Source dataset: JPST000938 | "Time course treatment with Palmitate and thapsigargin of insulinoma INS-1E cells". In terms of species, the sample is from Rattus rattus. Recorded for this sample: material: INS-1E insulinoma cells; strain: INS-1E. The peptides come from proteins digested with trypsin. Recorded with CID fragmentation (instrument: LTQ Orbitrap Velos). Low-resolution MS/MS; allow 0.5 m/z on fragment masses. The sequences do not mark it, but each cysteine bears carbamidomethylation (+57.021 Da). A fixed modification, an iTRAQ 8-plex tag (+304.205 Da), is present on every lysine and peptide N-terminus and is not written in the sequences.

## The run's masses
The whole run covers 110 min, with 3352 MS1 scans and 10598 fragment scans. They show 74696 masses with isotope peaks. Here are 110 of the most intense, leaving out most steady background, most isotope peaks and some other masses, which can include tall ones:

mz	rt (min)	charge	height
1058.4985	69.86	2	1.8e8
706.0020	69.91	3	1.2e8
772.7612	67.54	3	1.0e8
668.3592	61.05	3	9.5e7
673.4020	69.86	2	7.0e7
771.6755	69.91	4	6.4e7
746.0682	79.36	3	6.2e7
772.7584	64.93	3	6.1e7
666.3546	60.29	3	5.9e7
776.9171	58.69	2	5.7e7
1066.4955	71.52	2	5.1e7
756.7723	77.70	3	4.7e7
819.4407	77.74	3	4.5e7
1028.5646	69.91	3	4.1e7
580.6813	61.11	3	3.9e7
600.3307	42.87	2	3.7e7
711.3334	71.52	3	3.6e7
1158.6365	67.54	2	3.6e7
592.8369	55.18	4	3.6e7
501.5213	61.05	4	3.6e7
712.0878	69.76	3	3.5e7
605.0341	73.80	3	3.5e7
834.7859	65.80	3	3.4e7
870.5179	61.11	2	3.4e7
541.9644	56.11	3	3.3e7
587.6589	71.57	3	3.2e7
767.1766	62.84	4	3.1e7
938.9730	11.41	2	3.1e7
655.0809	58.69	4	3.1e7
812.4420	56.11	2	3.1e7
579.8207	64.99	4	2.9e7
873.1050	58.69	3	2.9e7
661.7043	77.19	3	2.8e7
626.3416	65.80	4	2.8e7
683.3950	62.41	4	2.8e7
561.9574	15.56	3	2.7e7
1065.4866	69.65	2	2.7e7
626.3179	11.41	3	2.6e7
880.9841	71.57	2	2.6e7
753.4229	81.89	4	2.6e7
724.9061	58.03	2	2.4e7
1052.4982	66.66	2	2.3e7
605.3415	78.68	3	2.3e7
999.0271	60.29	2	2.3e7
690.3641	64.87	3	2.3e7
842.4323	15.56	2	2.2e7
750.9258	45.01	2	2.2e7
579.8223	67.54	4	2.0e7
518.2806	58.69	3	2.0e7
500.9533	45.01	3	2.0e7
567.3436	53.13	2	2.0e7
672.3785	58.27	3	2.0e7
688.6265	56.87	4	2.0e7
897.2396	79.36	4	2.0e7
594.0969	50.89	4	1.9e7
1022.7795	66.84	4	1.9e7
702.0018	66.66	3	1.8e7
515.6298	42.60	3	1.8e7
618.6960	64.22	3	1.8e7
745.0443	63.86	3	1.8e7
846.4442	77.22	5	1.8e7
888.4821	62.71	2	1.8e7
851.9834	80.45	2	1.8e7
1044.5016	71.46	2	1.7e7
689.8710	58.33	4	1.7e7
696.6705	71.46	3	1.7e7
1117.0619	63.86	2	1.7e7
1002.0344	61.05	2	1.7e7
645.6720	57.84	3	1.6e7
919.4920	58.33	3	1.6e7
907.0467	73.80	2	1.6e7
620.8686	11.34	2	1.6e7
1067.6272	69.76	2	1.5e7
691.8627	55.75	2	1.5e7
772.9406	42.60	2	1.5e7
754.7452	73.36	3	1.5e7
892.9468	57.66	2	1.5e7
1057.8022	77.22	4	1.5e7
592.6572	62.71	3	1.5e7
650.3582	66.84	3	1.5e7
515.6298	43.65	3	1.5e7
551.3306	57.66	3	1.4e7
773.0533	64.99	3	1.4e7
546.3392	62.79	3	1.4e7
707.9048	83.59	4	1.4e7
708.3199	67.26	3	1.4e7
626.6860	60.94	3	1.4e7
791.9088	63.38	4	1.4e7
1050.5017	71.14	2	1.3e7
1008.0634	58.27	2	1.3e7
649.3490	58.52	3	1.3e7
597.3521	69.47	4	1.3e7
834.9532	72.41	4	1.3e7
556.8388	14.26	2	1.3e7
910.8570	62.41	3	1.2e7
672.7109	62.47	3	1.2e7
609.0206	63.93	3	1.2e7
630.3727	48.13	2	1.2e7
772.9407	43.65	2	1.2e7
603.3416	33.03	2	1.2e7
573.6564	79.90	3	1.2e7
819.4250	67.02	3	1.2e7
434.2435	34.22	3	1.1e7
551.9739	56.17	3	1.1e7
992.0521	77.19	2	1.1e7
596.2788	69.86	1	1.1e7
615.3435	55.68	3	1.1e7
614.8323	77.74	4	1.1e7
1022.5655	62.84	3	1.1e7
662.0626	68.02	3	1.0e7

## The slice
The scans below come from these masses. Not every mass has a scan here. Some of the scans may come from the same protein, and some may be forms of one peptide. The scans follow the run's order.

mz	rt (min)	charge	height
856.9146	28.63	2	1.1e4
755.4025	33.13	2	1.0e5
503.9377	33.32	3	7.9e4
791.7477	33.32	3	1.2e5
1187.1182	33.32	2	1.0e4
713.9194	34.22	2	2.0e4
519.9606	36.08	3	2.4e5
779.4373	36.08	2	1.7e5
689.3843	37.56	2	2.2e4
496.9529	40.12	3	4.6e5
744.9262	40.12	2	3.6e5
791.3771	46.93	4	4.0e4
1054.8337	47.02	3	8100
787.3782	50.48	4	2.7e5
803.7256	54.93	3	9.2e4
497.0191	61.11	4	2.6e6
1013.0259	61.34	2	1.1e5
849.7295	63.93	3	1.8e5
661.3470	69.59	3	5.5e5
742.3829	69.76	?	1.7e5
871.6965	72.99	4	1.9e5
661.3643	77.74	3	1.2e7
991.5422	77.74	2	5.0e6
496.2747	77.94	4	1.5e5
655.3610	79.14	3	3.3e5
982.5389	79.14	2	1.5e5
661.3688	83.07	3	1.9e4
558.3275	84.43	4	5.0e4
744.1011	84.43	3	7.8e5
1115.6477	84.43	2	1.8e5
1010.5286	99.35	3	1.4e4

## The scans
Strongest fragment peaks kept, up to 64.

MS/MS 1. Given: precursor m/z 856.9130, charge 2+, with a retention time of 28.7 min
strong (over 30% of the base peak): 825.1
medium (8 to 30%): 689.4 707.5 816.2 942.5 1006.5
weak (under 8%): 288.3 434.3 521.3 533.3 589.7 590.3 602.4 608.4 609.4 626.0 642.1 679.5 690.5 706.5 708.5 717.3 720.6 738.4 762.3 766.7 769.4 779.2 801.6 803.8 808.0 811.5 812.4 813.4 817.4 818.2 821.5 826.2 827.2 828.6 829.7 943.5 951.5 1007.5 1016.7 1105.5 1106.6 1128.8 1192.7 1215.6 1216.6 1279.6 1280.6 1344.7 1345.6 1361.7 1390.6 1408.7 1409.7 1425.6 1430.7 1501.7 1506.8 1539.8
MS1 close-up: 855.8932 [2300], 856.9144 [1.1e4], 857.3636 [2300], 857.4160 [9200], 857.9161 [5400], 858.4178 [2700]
Leading candidate: ESSVPM(ox)CQGELR
Est. probability: 99%
From: Prolyl 3-hydroxylase OGFOD1 (Ogfod1, A0ABK0M6J4, Rattus norvegicus)
Fragment assignments: 288.3 is y2, 434.3 is b1, 521.3 is b2, 590.3 is b3-H2O, 602.4 is y5, 608.4 is b3, 609.4 is b3 iso1, 679.5 is a4, 689.4 is b4-H2O, 707.5 is b4, 708.5 is b4 iso1, 951.5 is b6, 1006.5 is y8, 1007.5 is y8 iso1, 1408.7 is b10-NH3, 1409.7 is b10-NH3 iso1

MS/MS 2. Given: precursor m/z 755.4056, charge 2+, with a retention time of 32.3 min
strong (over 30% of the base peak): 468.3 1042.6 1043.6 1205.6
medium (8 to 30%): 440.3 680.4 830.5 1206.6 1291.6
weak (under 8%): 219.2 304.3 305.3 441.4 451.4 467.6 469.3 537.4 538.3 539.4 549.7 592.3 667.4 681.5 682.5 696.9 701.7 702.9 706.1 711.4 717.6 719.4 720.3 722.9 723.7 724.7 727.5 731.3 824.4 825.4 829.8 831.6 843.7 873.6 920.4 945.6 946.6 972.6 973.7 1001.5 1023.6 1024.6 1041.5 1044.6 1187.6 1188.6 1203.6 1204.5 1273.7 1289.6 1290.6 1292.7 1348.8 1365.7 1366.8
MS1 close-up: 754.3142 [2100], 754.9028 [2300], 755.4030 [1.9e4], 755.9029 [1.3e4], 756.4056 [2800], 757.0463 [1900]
Leading candidate: YPDYESK
Est. probability: 99%
From: Hypoxia up-regulated protein 1 (Hyou1, Q63617, Rattus norvegicus)
Fragment assignments: 440.3 is a1, 451.4 is y1, 468.3 is b1, 469.3 is b1 iso1, 537.4 is a2, 538.3 is y2, 539.4 is y2 iso1, 667.4 is y3, 680.4 is b3, 681.5 is b3 iso1, 825.4 is b4-H2O, 830.5 is y4, 831.6 is y4 iso1, 945.6 is y5, 946.6 is y5 iso1, 972.6 is b5, 973.7 is b5 iso1, 1024.6 is y6-H2O, 1041.5 is b6-H2O, 1042.6 is y6, 1043.6 is y6 iso1

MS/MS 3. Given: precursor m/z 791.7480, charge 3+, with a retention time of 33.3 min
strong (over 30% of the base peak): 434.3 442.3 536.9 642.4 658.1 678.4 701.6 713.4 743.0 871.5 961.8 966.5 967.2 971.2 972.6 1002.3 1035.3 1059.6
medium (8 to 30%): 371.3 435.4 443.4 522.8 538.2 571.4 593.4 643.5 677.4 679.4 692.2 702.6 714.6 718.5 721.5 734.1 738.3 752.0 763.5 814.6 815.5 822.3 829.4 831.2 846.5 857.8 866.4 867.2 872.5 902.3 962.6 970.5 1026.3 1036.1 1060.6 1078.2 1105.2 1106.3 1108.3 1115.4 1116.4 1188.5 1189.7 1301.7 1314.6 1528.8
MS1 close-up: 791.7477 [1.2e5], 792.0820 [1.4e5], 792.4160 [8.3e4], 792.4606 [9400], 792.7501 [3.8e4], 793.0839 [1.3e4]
Leading candidate: EQRQPELESTGTAAEAPVR
Est. probability: 99%
From: ATP-dependent RNA helicase (Ddx51, A0A0G2K4S4, Rattus norvegicus)
Fragment assignments: 371.3 is y3, 434.3 is b1, 435.4 is b1 iso1, 442.3 is y4, 443.4 is y4 iso1, 536.9 is b6 2+, 571.4 is y5, 593.4 is b7 2+, 642.4 is y6, 643.5 is y6 iso1, 658.1 is b8 2+, 701.6 is b9 2+, 713.4 is y7, 714.6 is y7 iso1, 718.5 is b3, 743.0 is b10-H2O 2+, 752.0 is b10 2+, 814.6 is y8, 815.5 is y8 iso1, 831.2 is b12 2+, 846.5 is b4, 866.4 is b13 2+, 871.5 is y9, 872.5 is y9 iso1, 902.3 is b14 2+, 966.5 is b15 2+, 970.5 is y18 2+, 972.6 is y10, 1002.3 is b16 2+, 1059.6 is y11, 1060.6 is y11 iso1, 1188.5 is y12, 1189.7 is y12 iso1, 1301.7 is y13, 1314.6 is b8

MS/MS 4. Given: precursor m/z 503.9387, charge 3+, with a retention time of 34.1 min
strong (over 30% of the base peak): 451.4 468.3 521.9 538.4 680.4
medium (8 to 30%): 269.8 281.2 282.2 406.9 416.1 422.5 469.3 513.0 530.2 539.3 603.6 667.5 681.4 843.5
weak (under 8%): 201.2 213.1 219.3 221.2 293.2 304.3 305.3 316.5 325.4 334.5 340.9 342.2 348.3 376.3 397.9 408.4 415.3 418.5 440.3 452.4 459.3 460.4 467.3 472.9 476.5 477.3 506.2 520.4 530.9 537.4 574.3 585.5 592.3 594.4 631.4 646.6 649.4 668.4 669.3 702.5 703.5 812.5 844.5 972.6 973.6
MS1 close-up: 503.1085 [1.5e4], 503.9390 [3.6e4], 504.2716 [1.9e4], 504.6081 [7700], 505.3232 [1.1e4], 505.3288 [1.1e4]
Same neutral mass as scan 2, in a different charge state, but 2 min later. Shared peaks include that scan's b1, b3, b5, y1, y2 and y3.
Leading candidate: YPDYESK
Est. probability: 99%
From: Hypoxia up-regulated protein 1 (Hyou1, Q63617, Rattus norvegicus)
Fragment assignments: 269.8 is y2 2+, 406.9 is y4-H2O 2+, 416.1 is y4 2+, 422.5 is b4 2+, 451.4 is y1, 452.4 is y1 iso1, 468.3 is b1, 469.3 is b1 iso1, 513.0 is y6-H2O 2+, 520.4 is y2-H2O, 521.9 is y6 2+, 530.2 is b6 2+, 537.4 is a2, 538.4 is y2, 539.3 is y2 iso1, 649.4 is y3-H2O, 667.5 is y3, 680.4 is b3, 681.4 is b3 iso1, 812.5 is y4-H2O, 843.5 is b4, 844.5 is b4 iso1, 972.6 is b5, 973.6 is b5 iso1

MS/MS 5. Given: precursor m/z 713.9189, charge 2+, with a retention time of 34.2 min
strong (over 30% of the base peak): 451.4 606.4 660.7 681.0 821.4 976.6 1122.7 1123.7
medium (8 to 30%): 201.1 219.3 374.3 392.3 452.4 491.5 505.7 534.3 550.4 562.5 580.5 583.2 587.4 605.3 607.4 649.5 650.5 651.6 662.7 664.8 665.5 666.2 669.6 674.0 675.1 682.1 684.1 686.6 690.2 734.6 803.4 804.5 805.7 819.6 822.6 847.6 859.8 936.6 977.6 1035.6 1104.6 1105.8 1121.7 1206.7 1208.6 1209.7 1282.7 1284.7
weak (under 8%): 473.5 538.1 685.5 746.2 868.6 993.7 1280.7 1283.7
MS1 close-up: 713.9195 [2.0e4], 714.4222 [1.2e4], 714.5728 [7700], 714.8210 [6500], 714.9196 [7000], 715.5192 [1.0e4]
Leading candidate: SVDQLEK
Est. probability: 99%
From: RNA cytidine acetyltransferase (Nat10, A6HNS0, Rattus norvegicus)
Fragment assignments: 392.3 is b1, 451.4 is y1, 452.4 is y1 iso1, 473.5 is b2-H2O, 491.5 is b2, 580.5 is y2, 606.4 is b3, 607.4 is b3 iso1, 734.6 is b4, 804.5 is y4-NH3, 805.7 is y4-NH3 iso1, 821.4 is y4, 822.6 is y4 iso1, 847.6 is b5, 936.6 is y5, 976.6 is b6, 977.6 is b6 iso1, 1035.6 is y6

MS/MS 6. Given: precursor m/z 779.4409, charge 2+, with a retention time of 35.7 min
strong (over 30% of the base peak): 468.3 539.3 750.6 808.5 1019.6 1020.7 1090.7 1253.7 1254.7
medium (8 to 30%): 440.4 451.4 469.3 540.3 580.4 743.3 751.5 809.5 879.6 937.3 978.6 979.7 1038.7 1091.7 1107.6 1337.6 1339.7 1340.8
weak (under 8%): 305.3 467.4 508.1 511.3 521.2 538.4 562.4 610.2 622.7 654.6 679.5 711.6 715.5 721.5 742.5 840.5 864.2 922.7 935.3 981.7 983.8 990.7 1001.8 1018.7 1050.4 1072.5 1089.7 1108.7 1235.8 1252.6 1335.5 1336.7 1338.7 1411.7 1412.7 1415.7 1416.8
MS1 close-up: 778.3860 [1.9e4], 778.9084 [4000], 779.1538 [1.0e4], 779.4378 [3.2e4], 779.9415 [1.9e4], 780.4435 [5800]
Leading candidate: YAPGDAVEK
Est. probability: 99%
From: RNA cytidine acetyltransferase (Nat10, A6HNS0, Rattus norvegicus)
Fragment assignments: 440.4 is a1, 451.4 is y1, 468.3 is b1, 469.3 is b1 iso1, 511.3 is a2, 521.2 is b2-H2O, 539.3 is b2, 540.3 is b2 iso1, 562.4 is y2-H2O, 580.4 is y2, 679.5 is y3, 750.6 is y4, 751.5 is y4 iso1, 808.5 is b5, 809.5 is b5 iso1, 879.6 is b6, 922.7 is y6, 978.6 is b7, 979.7 is b7 iso1, 1019.6 is y7, 1020.7 is y7 iso1, 1089.7 is b8-H2O, 1090.7 is y8, 1091.7 is y8 iso1, 1107.6 is b8, 1108.7 is b8 iso1

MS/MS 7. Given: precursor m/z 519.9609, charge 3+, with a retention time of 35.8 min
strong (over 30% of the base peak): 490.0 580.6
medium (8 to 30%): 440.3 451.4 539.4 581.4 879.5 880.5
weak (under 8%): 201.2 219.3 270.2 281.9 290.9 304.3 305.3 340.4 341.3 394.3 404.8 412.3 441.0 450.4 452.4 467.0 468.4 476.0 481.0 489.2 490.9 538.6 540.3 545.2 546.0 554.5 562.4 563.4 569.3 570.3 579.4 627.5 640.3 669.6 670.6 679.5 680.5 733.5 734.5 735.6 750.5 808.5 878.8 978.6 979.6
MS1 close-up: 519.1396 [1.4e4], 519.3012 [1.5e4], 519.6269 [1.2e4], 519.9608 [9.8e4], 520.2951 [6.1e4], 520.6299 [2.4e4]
The same neutral mass as scan 6, in a different charge state and at about the same time. Shared peaks include that scan's b2, b5, b6, b7, y1, y2, y3 and y4.
Leading candidate: YAPGDAVEK
Est. probability: 99%
From: RNA cytidine acetyltransferase (Nat10, A6HNS0, Rattus norvegicus)
Fragment assignments: 290.9 is y2 2+, 340.4 is y3 2+, 404.8 is b5 2+, 440.3 is a1 or b6 2+, 451.4 is y1, 452.4 is y1 iso1, 468.4 is b1, 490.0 is b7 2+, 539.4 is b2, 540.3 is b2 iso1, 554.5 is b8 2+, 562.4 is y2-H2O, 563.4 is y2-H2O iso1, 580.6 is y2, 581.4 is y2 iso1, 679.5 is y3, 680.5 is y3 iso1, 733.5 is y4-NH3, 750.5 is y4, 808.5 is b5, 879.5 is b6, 880.5 is b6 iso1, 978.6 is b7, 979.6 is b7 iso1

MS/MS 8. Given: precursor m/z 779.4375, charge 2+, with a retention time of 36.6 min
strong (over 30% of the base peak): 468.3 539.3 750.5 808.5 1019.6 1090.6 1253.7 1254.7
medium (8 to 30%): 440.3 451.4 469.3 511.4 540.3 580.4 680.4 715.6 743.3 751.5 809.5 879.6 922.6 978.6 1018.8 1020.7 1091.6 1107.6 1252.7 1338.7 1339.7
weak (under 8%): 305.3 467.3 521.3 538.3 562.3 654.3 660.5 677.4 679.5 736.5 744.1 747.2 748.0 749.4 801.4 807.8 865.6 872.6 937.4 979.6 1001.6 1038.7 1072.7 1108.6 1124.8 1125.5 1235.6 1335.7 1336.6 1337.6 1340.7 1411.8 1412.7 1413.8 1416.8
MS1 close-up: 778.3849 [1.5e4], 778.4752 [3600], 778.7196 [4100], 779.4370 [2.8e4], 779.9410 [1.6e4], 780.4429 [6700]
The same neutral mass as scan 7, in a different charge state. Recurring here: scan 7's b2, b5, b6, b7, y1, y2, y3 and y4.
Leading candidate: YAPGDAVEK
Est. probability: 99%
From: RNA cytidine acetyltransferase (Nat10, A6HNS0, Rattus norvegicus)
Fragment assignments: 440.3 is a1, 451.4 is y1, 468.3 is b1, 469.3 is b1 iso1, 511.4 is a2, 521.3 is b2-H2O, 539.3 is b2, 540.3 is b2 iso1, 562.3 is y2-H2O, 580.4 is y2, 679.5 is y3, 750.5 is y4, 751.5 is y4 iso1, 808.5 is b5, 809.5 is b5 iso1, 865.6 is y5, 879.6 is b6, 922.6 is y6, 978.6 is b7, 979.6 is b7 iso1, 1001.6 is y7-H2O, 1019.6 is y7, 1020.7 is y7 iso1, 1072.7 is y8-H2O, 1090.6 is y8, 1091.6 is y8 iso1, 1107.6 is b8, 1108.6 is b8 iso1

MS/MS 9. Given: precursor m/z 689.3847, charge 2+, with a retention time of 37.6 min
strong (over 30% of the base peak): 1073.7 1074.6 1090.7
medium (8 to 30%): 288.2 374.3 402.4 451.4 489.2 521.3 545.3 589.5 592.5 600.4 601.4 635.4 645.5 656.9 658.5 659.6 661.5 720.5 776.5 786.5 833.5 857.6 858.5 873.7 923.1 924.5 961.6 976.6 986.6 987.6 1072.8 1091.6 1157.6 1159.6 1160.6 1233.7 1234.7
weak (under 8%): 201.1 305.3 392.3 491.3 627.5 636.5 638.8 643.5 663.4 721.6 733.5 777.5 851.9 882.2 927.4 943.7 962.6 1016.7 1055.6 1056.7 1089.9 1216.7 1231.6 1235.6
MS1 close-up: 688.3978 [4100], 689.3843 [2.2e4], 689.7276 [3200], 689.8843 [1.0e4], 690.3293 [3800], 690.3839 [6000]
Leading candidate: SEAQLQEIR
Est. probability: 99%
From: Nucleoporin 214 (Nup214, D4ACK1, Rattus norvegicus)
Fragment assignments: 288.2 is y2, 392.3 is b1, 521.3 is b2, 545.3 is y4, 592.5 is b3, 658.5 is y5, 659.6 is y5 iso1, 720.5 is b4, 721.6 is b4 iso1, 786.5 is y6, 833.5 is b5, 857.6 is y7, 858.5 is y7 iso1, 943.7 is b6-H2O, 961.6 is b6, 962.6 is b6 iso1, 986.6 is y8, 987.6 is y8 iso1, 1073.7 is b7-NH3, 1074.6 is b7-NH3 iso1, 1090.7 is b7, 1091.6 is b7 iso1

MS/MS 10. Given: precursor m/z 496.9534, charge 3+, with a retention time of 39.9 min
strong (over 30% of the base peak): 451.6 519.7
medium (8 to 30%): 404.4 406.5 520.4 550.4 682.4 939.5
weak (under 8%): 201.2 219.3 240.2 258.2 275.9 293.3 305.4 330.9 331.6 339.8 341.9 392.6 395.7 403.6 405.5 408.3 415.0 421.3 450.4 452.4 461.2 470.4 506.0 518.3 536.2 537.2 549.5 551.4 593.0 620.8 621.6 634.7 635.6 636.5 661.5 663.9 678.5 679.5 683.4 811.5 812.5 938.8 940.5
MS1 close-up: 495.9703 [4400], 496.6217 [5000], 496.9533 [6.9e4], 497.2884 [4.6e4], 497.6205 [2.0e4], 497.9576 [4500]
Leading candidate: VDYEQVK
Est. probability: 98%
From: non-specific serine/threonine protein kinase (Mapkapk2, Q80ZF4, Rattus norvegicus)
Fragment assignments: 275.9 is y2 2+, 339.8 is y3 2+, 404.4 is y4 2+ or b1, 406.5 is b4 2+, 451.6 is y1, 452.4 is y1 iso1, 519.7 is b6 2+, 550.4 is y2, 551.4 is y2 iso1, 678.5 is y3, 679.5 is y3 iso1, 682.4 is b3, 683.4 is b3 iso1, 811.5 is b4, 812.5 is b4 iso1, 939.5 is b5, 940.5 is b5 iso1

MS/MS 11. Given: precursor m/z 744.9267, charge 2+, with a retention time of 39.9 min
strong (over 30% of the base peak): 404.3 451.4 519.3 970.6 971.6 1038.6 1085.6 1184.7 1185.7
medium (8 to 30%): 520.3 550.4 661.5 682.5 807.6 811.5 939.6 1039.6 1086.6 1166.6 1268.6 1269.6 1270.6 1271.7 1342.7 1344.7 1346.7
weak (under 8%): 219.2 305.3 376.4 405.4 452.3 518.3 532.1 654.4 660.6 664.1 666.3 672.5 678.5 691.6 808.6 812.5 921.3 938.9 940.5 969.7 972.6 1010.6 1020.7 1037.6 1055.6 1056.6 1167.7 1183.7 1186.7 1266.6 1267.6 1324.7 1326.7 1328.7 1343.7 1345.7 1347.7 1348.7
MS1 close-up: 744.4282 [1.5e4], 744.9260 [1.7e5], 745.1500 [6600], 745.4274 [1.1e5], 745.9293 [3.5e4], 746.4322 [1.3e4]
Same neutral mass as scan 10, at another charge and at about the same time. Shared peaks include scan 10's b3, b4, b5, y1, y2 and y3.
Leading candidate: VDYEQVK
Est. probability: 99%
From: non-specific serine/threonine protein kinase (Mapkapk2, Q80ZF4, Rattus norvegicus)
Fragment assignments: 376.4 is a1, 404.3 is b1, 405.4 is b1 iso1, 451.4 is y1, 452.3 is y1 iso1, 519.3 is b2, 520.3 is b2 iso1, 550.4 is y2, 654.4 is a3, 660.6 is y3-H2O, 661.5 is y3-NH3, 678.5 is y3, 682.5 is b3, 807.6 is y4, 808.6 is y4 iso1, 811.5 is b4, 812.5 is b4 iso1, 939.6 is b5, 940.5 is b5 iso1, 970.6 is y5, 971.6 is y5 iso1, 1010.6 is a6, 1020.7 is b6-H2O, 1038.6 is b6, 1039.6 is b6 iso1, 1085.6 is y6, 1086.6 is y6 iso1

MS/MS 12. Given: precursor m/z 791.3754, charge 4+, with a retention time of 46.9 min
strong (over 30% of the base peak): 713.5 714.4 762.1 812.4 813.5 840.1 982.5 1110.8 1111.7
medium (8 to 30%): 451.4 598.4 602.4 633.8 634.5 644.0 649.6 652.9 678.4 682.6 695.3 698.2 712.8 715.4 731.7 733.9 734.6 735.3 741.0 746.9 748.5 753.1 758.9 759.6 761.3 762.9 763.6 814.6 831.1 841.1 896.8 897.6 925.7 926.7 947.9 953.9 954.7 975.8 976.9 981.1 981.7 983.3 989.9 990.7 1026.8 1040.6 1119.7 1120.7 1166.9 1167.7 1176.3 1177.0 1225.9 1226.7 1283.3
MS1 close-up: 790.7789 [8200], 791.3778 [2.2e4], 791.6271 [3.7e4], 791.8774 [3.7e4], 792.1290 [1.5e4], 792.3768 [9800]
Leading candidate: HTQENCETW(diox)GVNGETGTLVDM(ox)K
Est. probability: 85%
From: T-complex protein 1 subunit gamma (Cct3, Q6P502, Rattus norvegicus)
Fragment assignments: 451.4 is y1, 598.4 is y2, 602.4 is b7 2+, 652.9 is b8 2+, 713.5 is y3, 714.4 is y3 iso1, 762.1 is b9 2+, 812.4 is y4, 813.5 is y4 iso1, 840.1 is b11 2+, 925.7 is y5 or b13 2+, 1026.8 is y6, 1040.6 is b15 2+, 1110.8 is b17-H2O 2+, 1119.7 is b17 2+, 1176.3 is b18 2+, 1225.9 is b19 2+, 1283.3 is b20 2+

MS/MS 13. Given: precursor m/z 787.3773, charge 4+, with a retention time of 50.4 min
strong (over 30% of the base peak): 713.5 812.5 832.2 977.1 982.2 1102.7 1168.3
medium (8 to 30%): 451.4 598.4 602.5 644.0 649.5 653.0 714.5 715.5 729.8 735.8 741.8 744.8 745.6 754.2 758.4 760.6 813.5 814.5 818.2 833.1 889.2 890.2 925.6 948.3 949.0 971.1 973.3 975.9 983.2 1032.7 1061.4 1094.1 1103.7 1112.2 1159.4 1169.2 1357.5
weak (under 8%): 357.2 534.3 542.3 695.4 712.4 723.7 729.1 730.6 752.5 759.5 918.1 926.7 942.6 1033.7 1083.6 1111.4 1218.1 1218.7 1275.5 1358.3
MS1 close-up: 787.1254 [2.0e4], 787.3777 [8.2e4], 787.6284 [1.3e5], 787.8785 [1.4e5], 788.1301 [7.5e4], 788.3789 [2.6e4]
Against scan 12, this peptide measures about 15.99 Da lighter. The peaks in common include scan 12's b7 2+, b8 2+, y1, y2, y3 and y4. Moved by the same mass, divided by the ion's charge: scan 12's b9 2+ to 754.2, b11 2+ to 832.2, b15 2+ to 1032.7, b17 2+ to 1111.4, b18 2+ to 1168.3.
Leading candidate: HTQENCETW(ox)GVNGETGTLVDM(ox)K
Est. probability: 70%
From: T-complex protein 1 subunit gamma (Cct3, Q6P502, Rattus norvegicus), if the peptide is right
Fragment assignments: 357.2 is y3 2+, 451.4 is y1, 542.3 is y7 2+, 598.4 is y2, 602.5 is b7 2+, 653.0 is b8 2+, 695.4 is y3-H2O, 713.5 is y3, 714.5 is y3 iso1, 754.2 is b9 2+, 812.5 is y4, 813.5 is y4 iso1, 832.2 is b11 2+, 889.2 is b12 2+, 925.6 is y5, 926.7 is y5 iso1, 982.2 is b14 2+, 1032.7 is b15 2+, 1061.4 is b16 2+, 1083.6 is y7, 1102.7 is b17-H2O 2+, 1111.4 is b17 2+, 1168.3 is b18 2+, 1275.5 is b20 2+

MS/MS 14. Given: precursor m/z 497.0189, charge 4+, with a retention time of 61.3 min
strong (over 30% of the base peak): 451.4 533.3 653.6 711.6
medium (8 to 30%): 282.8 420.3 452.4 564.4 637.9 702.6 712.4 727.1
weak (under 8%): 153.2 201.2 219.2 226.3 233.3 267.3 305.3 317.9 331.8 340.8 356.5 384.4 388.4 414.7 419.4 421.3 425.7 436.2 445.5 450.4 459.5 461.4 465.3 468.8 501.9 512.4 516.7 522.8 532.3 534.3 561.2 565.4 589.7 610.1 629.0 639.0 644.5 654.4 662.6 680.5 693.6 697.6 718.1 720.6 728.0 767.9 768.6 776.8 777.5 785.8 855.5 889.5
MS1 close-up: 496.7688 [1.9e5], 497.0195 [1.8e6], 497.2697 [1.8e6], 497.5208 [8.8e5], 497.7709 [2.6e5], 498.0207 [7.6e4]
Leading candidate: DLFSD(-h2o)GHSEFLK
Est. probability: 60%
Competing matches: DLFS(-h2o)DGHSEFLK (25%); DLFSDGHS(-h2o)EFLK (5%)
Too few site-determining ions to place the modification firmly.
From: Protein disulfide-isomerase A3 (Pdia3, P11598, Rattus norvegicus)
Fragment assignments (best match): 226.3 is y1 2+, 282.8 is y2 2+, 420.3 is b1, 421.3 is b1 iso1, 451.4 is y1, 452.4 is y1 iso1, 533.3 is b2 or y6 2+, 564.4 is y2, 565.4 is y2 iso1, 610.1 is y8 2+, 637.9 is b9 2+, 653.6 is y9 2+, 680.5 is b3, 702.6 is b10-H2O 2+, 711.6 is y3 or b10 2+, 727.1 is y10 2+, 767.9 is b11 2+

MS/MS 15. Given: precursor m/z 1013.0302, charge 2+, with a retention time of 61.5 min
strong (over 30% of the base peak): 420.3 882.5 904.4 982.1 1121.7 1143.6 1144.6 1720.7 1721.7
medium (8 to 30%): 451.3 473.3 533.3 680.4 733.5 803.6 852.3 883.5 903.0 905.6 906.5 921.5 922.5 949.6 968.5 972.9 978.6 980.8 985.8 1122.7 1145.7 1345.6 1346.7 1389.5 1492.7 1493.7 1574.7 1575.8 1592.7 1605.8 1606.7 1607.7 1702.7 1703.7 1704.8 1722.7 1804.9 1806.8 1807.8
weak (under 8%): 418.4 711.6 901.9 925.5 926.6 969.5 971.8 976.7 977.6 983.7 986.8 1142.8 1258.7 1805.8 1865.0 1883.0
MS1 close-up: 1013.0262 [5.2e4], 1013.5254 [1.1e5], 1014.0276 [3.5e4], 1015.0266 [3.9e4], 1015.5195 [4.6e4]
Leading candidate: DLFSDGHSEFLK + a sodium ion in place of a proton (+21.982 Da) (site open)
Est. probability: 90%
From: Protein disulfide-isomerase A3 (Pdia3, P11598, Rattus norvegicus)
Fragment assignments: 420.3 is b1, 451.3 is y1, 533.3 is b2, 680.4 is b3, 711.6 is y3, 803.6 is y11 2+, 882.5 is b5, 883.5 is b5 iso1, 921.5 is b6-H2O, 949.6 is y5, 1143.6 is y7, 1144.6 is y7 iso1, 1258.7 is y8, 1345.6 is y9, 1346.7 is y9 iso1, 1492.7 is y10, 1493.7 is y10 iso1, 1574.7 is b11, 1575.8 is b11 iso1, 1605.8 is y11, 1606.7 is y11 iso1

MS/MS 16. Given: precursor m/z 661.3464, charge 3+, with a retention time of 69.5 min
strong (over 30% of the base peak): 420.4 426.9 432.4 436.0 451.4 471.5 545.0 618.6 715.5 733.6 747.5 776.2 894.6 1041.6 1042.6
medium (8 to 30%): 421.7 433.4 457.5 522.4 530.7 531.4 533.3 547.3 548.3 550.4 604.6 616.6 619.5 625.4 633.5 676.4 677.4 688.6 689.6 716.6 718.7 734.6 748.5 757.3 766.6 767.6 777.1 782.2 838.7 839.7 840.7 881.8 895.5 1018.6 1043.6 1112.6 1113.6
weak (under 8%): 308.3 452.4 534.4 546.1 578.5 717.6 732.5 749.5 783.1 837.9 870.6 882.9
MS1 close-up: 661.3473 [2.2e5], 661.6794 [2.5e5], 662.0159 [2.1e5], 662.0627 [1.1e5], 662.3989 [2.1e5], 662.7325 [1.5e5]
Leading candidate: DLLSHAFFAEDTGVR
Est. probability: 99%
From: non-specific serine/threonine protein kinase (Wnk2, A0A0G2KAS8, Rattus norvegicus)
Fragment assignments: 420.4 is b1, 432.4 is y4, 433.4 is y4 iso1, 436.0 is b5 2+, 471.5 is b6 2+, 533.3 is b2, 534.4 is b2 iso1, 545.0 is b7 2+, 547.3 is y5, 548.3 is y5 iso1, 618.6 is b8 2+ or a3, 625.4 is y11 2+, 676.4 is y6, 677.4 is y6 iso1, 715.5 is b4-H2O, 716.6 is b4-H2O iso1, 718.7 is b10 2+, 733.6 is b4, 734.6 is b4 iso1, 747.5 is y7, 748.5 is y7 iso1, 776.2 is b11 2+, 782.2 is y14 2+, 870.6 is b5, 894.6 is y8, 895.5 is y8 iso1, 1041.6 is y9, 1042.6 is y9 iso1, 1112.6 is y10, 1113.6 is y10 iso1

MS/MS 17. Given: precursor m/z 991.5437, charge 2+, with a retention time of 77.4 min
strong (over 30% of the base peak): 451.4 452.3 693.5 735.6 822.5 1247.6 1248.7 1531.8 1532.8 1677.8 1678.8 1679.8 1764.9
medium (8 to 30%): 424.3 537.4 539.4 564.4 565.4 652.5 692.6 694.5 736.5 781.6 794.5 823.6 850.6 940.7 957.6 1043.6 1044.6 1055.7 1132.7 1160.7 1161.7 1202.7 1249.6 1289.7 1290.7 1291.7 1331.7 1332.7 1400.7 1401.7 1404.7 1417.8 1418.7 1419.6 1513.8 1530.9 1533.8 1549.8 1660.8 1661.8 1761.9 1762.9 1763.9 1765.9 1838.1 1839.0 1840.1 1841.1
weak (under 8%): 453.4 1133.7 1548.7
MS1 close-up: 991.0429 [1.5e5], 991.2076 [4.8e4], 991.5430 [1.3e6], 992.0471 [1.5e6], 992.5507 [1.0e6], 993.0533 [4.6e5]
Leading candidate: FLQEYFDGNLK
Est. probability: 99%
From: Protein disulfide-isomerase A3 (Pdia3, P11598, Rattus norvegicus)
Fragment assignments: 424.3 is a1, 451.4 is y1, 452.3 is b1, 453.4 is b1 iso1, 537.4 is a2, 564.4 is y2, 565.4 is b2, 693.5 is b3, 694.5 is b3 iso1, 735.6 is y4, 736.5 is y4 iso1, 794.5 is a4, 822.5 is b4, 823.6 is b4 iso1, 850.6 is y5, 957.6 is a5, 1132.7 is b6, 1133.7 is b6 iso1, 1160.7 is y7, 1161.7 is y7 iso1, 1247.6 is b7, 1248.7 is b7 iso1, 1289.7 is y8, 1290.7 is y8 iso1, 1400.7 is b9-H2O or y9-NH3, 1417.8 is y9, 1418.7 is b9, 1419.6 is b9 iso1, 1513.8 is b10-H2O or y10-NH3, 1530.9 is y10, 1531.8 is b10, 1532.8 is b10 iso1

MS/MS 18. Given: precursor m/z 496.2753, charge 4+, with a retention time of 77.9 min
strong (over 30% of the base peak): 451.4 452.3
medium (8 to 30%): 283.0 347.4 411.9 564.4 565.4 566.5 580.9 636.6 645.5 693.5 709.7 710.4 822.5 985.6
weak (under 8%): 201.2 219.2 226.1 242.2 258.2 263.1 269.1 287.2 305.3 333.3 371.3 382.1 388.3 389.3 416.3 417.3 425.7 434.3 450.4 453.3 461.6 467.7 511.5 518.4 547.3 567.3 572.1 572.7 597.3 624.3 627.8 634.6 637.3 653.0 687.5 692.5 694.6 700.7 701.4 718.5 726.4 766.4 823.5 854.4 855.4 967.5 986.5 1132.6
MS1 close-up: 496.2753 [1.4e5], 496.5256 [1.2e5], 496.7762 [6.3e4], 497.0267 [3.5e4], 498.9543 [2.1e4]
The same neutral mass as scan 17, in a different charge state. Shared peaks include scan 17's b2, b3, b4, b6, y1 and y2.
Leading candidate: FLQEYFDGNLK
Est. probability: 99%
From: Protein disulfide-isomerase A3 (Pdia3, P11598, Rattus norvegicus)
Fragment assignments: 283.0 is y2 2+, 347.4 is b3 2+, 411.9 is b4 2+, 434.3 is y1-NH3, 451.4 is y1, 564.4 is y2, 565.4 is b2, 566.5 is b2 iso1, 580.9 is y7 2+, 636.6 is y8-H2O 2+, 645.5 is y8 2+, 653.0 is b8 2+, 693.5 is b3, 694.6 is b3 iso1, 709.7 is y9 2+ or b9 2+, 718.5 is y4-NH3, 822.5 is b4, 823.5 is b4 iso1, 985.6 is b5, 986.5 is b5 iso1, 1132.6 is b6

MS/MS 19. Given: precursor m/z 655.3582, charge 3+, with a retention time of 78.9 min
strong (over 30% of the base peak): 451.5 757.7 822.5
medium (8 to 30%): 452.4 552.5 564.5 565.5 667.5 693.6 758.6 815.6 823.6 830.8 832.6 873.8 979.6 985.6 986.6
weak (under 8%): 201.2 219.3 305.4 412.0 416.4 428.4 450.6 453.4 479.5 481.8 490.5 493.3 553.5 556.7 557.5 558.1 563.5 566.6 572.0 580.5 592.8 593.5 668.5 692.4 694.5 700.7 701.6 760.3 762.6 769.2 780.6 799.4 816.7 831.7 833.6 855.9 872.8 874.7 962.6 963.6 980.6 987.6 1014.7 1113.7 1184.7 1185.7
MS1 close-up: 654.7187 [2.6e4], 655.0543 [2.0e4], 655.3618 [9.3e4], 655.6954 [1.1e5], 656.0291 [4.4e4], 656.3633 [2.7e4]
Relative to scan 18, this peptide measures about 18.02 Da lighter. Shared peaks include that scan's b2, b3, b4, b5, y1 and y2. Moved by the same mass, divided by the ion's charge: scan 18's y7 2+ to 572.0.
Leading candidate: FLQEYFD(-h2o)GNLK
Est. probability: 85%
From: Protein disulfide-isomerase A3 (Pdia3, P11598, Rattus norvegicus)
Fragment assignments: 451.5 is y1, 490.5 is y6 2+, 564.5 is y2, 565.5 is b2, 566.6 is b2 iso1, 572.0 is y7 2+, 693.6 is b3, 694.5 is b3 iso1, 757.7 is b10 2+, 815.6 is y5-NH3, 816.7 is y5-NH3 iso1, 822.5 is b4, 823.6 is b4 iso1, 832.6 is y5, 833.6 is y5 iso1, 962.6 is y6-NH3, 963.6 is y6-NH3 iso1, 979.6 is y6, 980.6 is y6 iso1, 985.6 is b5, 986.6 is b5 iso1

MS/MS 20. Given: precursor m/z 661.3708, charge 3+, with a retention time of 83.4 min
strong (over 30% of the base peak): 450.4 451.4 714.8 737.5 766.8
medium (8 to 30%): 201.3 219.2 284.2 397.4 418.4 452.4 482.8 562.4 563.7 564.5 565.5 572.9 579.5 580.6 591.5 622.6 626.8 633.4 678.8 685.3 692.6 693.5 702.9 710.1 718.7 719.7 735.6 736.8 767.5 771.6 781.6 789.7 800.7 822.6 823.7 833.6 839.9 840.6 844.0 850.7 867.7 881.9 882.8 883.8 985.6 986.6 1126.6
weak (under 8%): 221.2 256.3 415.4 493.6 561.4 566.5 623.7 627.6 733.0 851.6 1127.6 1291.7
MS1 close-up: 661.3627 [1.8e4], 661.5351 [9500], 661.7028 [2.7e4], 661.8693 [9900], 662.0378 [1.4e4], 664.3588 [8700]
The same neutral mass as scan 17, at another charge, but 6 min later. Shared peaks include scan 17's b4, y1, y2, y4 and y5.
Leading candidate: FLQEYFDGNLK
Est. probability: 90%
From: Protein disulfide-isomerase A3 (Pdia3, P11598, Rattus norvegicus)
Fragment assignments: 451.4 is y1, 493.6 is b5 2+, 564.5 is y2, 710.1 is b9 2+, 735.6 is y4, 766.8 is b10 2+, 822.6 is b4, 823.7 is b4 iso1, 833.6 is y5-NH3, 850.7 is y5, 851.6 is y5 iso1, 985.6 is b5, 986.6 is b5 iso1

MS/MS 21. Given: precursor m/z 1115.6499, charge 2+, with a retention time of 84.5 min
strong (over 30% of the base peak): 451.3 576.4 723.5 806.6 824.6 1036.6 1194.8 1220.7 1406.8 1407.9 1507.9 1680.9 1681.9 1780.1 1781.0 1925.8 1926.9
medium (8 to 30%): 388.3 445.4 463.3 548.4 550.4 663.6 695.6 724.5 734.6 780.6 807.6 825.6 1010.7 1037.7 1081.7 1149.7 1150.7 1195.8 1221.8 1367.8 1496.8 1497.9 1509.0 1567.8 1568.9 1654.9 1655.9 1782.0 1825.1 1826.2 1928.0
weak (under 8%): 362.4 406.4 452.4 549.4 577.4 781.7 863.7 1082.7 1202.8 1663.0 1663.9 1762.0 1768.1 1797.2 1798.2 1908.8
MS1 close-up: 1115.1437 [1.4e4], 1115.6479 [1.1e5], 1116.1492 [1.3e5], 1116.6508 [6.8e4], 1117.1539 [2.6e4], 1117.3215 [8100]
Leading candidate: TGLFTPDLAFEAIVK
Est. probability: 99%
From: Dynamin-2 (Dnm2, P39052, Rattus norvegicus)
Fragment assignments: 406.4 is b1, 445.4 is b2-H2O, 451.3 is y1, 452.4 is y1 iso1, 463.3 is b2, 548.4 is a3, 550.4 is y2, 576.4 is b3, 577.4 is b3 iso1, 663.6 is y3, 723.5 is b4, 724.5 is b4 iso1, 734.6 is y4, 806.6 is b5-H2O, 807.6 is b5-H2O iso1, 824.6 is b5, 825.6 is b5 iso1, 863.7 is y5, 1010.7 is y6, 1036.6 is b7, 1037.7 is b7 iso1, 1081.7 is y7, 1082.7 is y7 iso1, 1149.7 is b8, 1150.7 is b8 iso1, 1194.8 is y8, 1195.8 is y8 iso1, 1202.8 is b9-H2O, 1220.7 is b9, 1221.8 is b9 iso1, 1367.8 is b10, 1406.8 is y10, 1407.9 is y10 iso1, 1496.8 is b11, 1497.9 is b11 iso1, 1507.9 is y11, 1509.0 is y11 iso1, 1567.8 is b12, 1568.9 is b12 iso1, 1654.9 is y12, 1655.9 is y12 iso1, 1663.0 is b13-H2O, 1663.9 is b13-NH3, 1680.9 is b13, 1681.9 is b13 iso1, 1762.0 is b14-H2O, 1768.1 is y13, 1780.1 is b14, 1781.0 is b14 iso1, 1825.1 is y14, 1826.2 is y14 iso1

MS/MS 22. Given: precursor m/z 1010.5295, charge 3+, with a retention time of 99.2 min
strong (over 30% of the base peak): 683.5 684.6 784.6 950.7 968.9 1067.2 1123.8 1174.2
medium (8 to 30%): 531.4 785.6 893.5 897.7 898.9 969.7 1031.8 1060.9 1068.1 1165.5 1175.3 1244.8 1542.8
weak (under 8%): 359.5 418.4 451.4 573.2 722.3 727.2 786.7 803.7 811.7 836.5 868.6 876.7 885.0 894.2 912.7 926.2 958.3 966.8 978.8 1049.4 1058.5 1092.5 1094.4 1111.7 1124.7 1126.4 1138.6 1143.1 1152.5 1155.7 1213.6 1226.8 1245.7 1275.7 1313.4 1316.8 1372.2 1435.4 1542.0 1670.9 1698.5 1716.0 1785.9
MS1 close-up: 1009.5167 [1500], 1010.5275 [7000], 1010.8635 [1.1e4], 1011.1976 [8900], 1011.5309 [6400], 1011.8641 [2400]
Leading candidate: ILGNTFGM(diox)CVLQDFEALTPNLLAR
Est. probability: 75%
From: RNA cytidine acetyltransferase (Nat10, A6HNS0, Rattus norvegicus), if the peptide is right
Fragment assignments: 418.4 is b1, 531.4 is b2, 683.5 is y6, 684.6 is y6 iso1, 784.6 is y7, 785.6 is y7 iso1, 803.7 is b5, 893.5 is b13 2+, 897.7 is y8, 950.7 is b6, 968.9 is y9, 969.7 is y9 iso1, 1031.8 is b15 2+ or y18-H2O 2+, 1067.2 is b16 2+, 1123.8 is b17 2+, 1155.7 is y20-H2O 2+, 1174.2 is b18 2+, 1226.8 is y11-H2O, 1244.8 is y11, 1245.7 is y11 iso1, 1542.8 is b11, 1670.9 is b12, 1785.9 is b13

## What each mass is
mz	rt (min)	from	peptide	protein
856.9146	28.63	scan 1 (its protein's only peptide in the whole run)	ESSVPM(ox)CQGELR	Ogfod1 (rests on one peptide)
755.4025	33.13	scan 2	YPDYESK	Hyou1
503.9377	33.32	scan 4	YPDYESK	Hyou1
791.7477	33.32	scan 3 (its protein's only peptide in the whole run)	EQRQPELESTGTAAEAPVR	Ddx51 (rests on one peptide)
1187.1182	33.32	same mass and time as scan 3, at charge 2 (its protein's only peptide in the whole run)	EQRQPELESTGTAAEAPVR	Ddx51 (rests on one peptide)
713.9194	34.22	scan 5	SVDQLEK	Nat10
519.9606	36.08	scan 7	YAPGDAVEK	Nat10
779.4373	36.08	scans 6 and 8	YAPGDAVEK	Nat10
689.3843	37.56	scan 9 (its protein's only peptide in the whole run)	SEAQLQEIR	Nup214 (rests on one peptide)
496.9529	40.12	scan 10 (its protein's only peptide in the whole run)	VDYEQVK	Mapkapk2 (rests on one peptide)
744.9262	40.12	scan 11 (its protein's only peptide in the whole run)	VDYEQVK	Mapkapk2 (rests on one peptide)
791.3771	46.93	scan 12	HTQENCETW(diox)GVNGETGTLVDM(ox)K	Cct3
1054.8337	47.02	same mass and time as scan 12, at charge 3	HTQENCETW(diox)GVNGETGTLVDM(ox)K	Cct3
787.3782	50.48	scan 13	HTQENCETW(ox)GVNGETGTLVDM(ox)K (uncertain)	Cct3, if the peptide is right
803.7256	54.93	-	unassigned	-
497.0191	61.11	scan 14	DLFSD(-h2o)GHSEFLK (site uncertain)	Pdia3
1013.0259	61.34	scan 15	DLFSDGHSEFLK with a sodium ion in place of a proton (+21.982 Da) (unlocalised)	Pdia3
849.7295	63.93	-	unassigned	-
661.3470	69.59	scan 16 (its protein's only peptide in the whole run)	DLLSHAFFAEDTGVR	Wnk2 (rests on one peptide)
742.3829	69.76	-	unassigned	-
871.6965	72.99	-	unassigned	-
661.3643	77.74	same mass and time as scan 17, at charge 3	FLQEYFDGNLK	Pdia3
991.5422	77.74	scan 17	FLQEYFDGNLK	Pdia3
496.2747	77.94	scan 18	FLQEYFDGNLK	Pdia3
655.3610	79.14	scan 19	FLQEYFD(-h2o)GNLK	Pdia3
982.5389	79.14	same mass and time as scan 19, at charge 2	FLQEYFD(-h2o)GNLK	Pdia3
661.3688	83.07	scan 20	FLQEYFDGNLK	Pdia3
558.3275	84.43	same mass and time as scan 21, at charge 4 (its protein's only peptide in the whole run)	TGLFTPDLAFEAIVK	Dnm2 (rests on one peptide)
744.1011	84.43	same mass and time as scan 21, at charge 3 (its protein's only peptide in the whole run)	TGLFTPDLAFEAIVK	Dnm2 (rests on one peptide)
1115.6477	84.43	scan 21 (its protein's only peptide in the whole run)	TGLFTPDLAFEAIVK	Dnm2 (rests on one peptide)
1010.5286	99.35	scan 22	ILGNTFGM(diox)CVLQDFEALTPNLLAR (uncertain)	Nat10, if the peptide is right

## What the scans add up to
- Scans 5, 6, 7 and 8: 2 peptides of RNA cytidine acetyltransferase (Nat10, A6HNS0, Rattus norvegicus). These scans cover residues 471-479 and 876-882 of its 1024 residues. Scan 22 may belong here too.
- Scans 14, 15, 17, 18, 19 and 20: 2 peptides of Protein disulfide-isomerase A3 (Pdia3, P11598, Rattus norvegicus). These scans cover residues 162-173 and 352-362 of its 505 residues.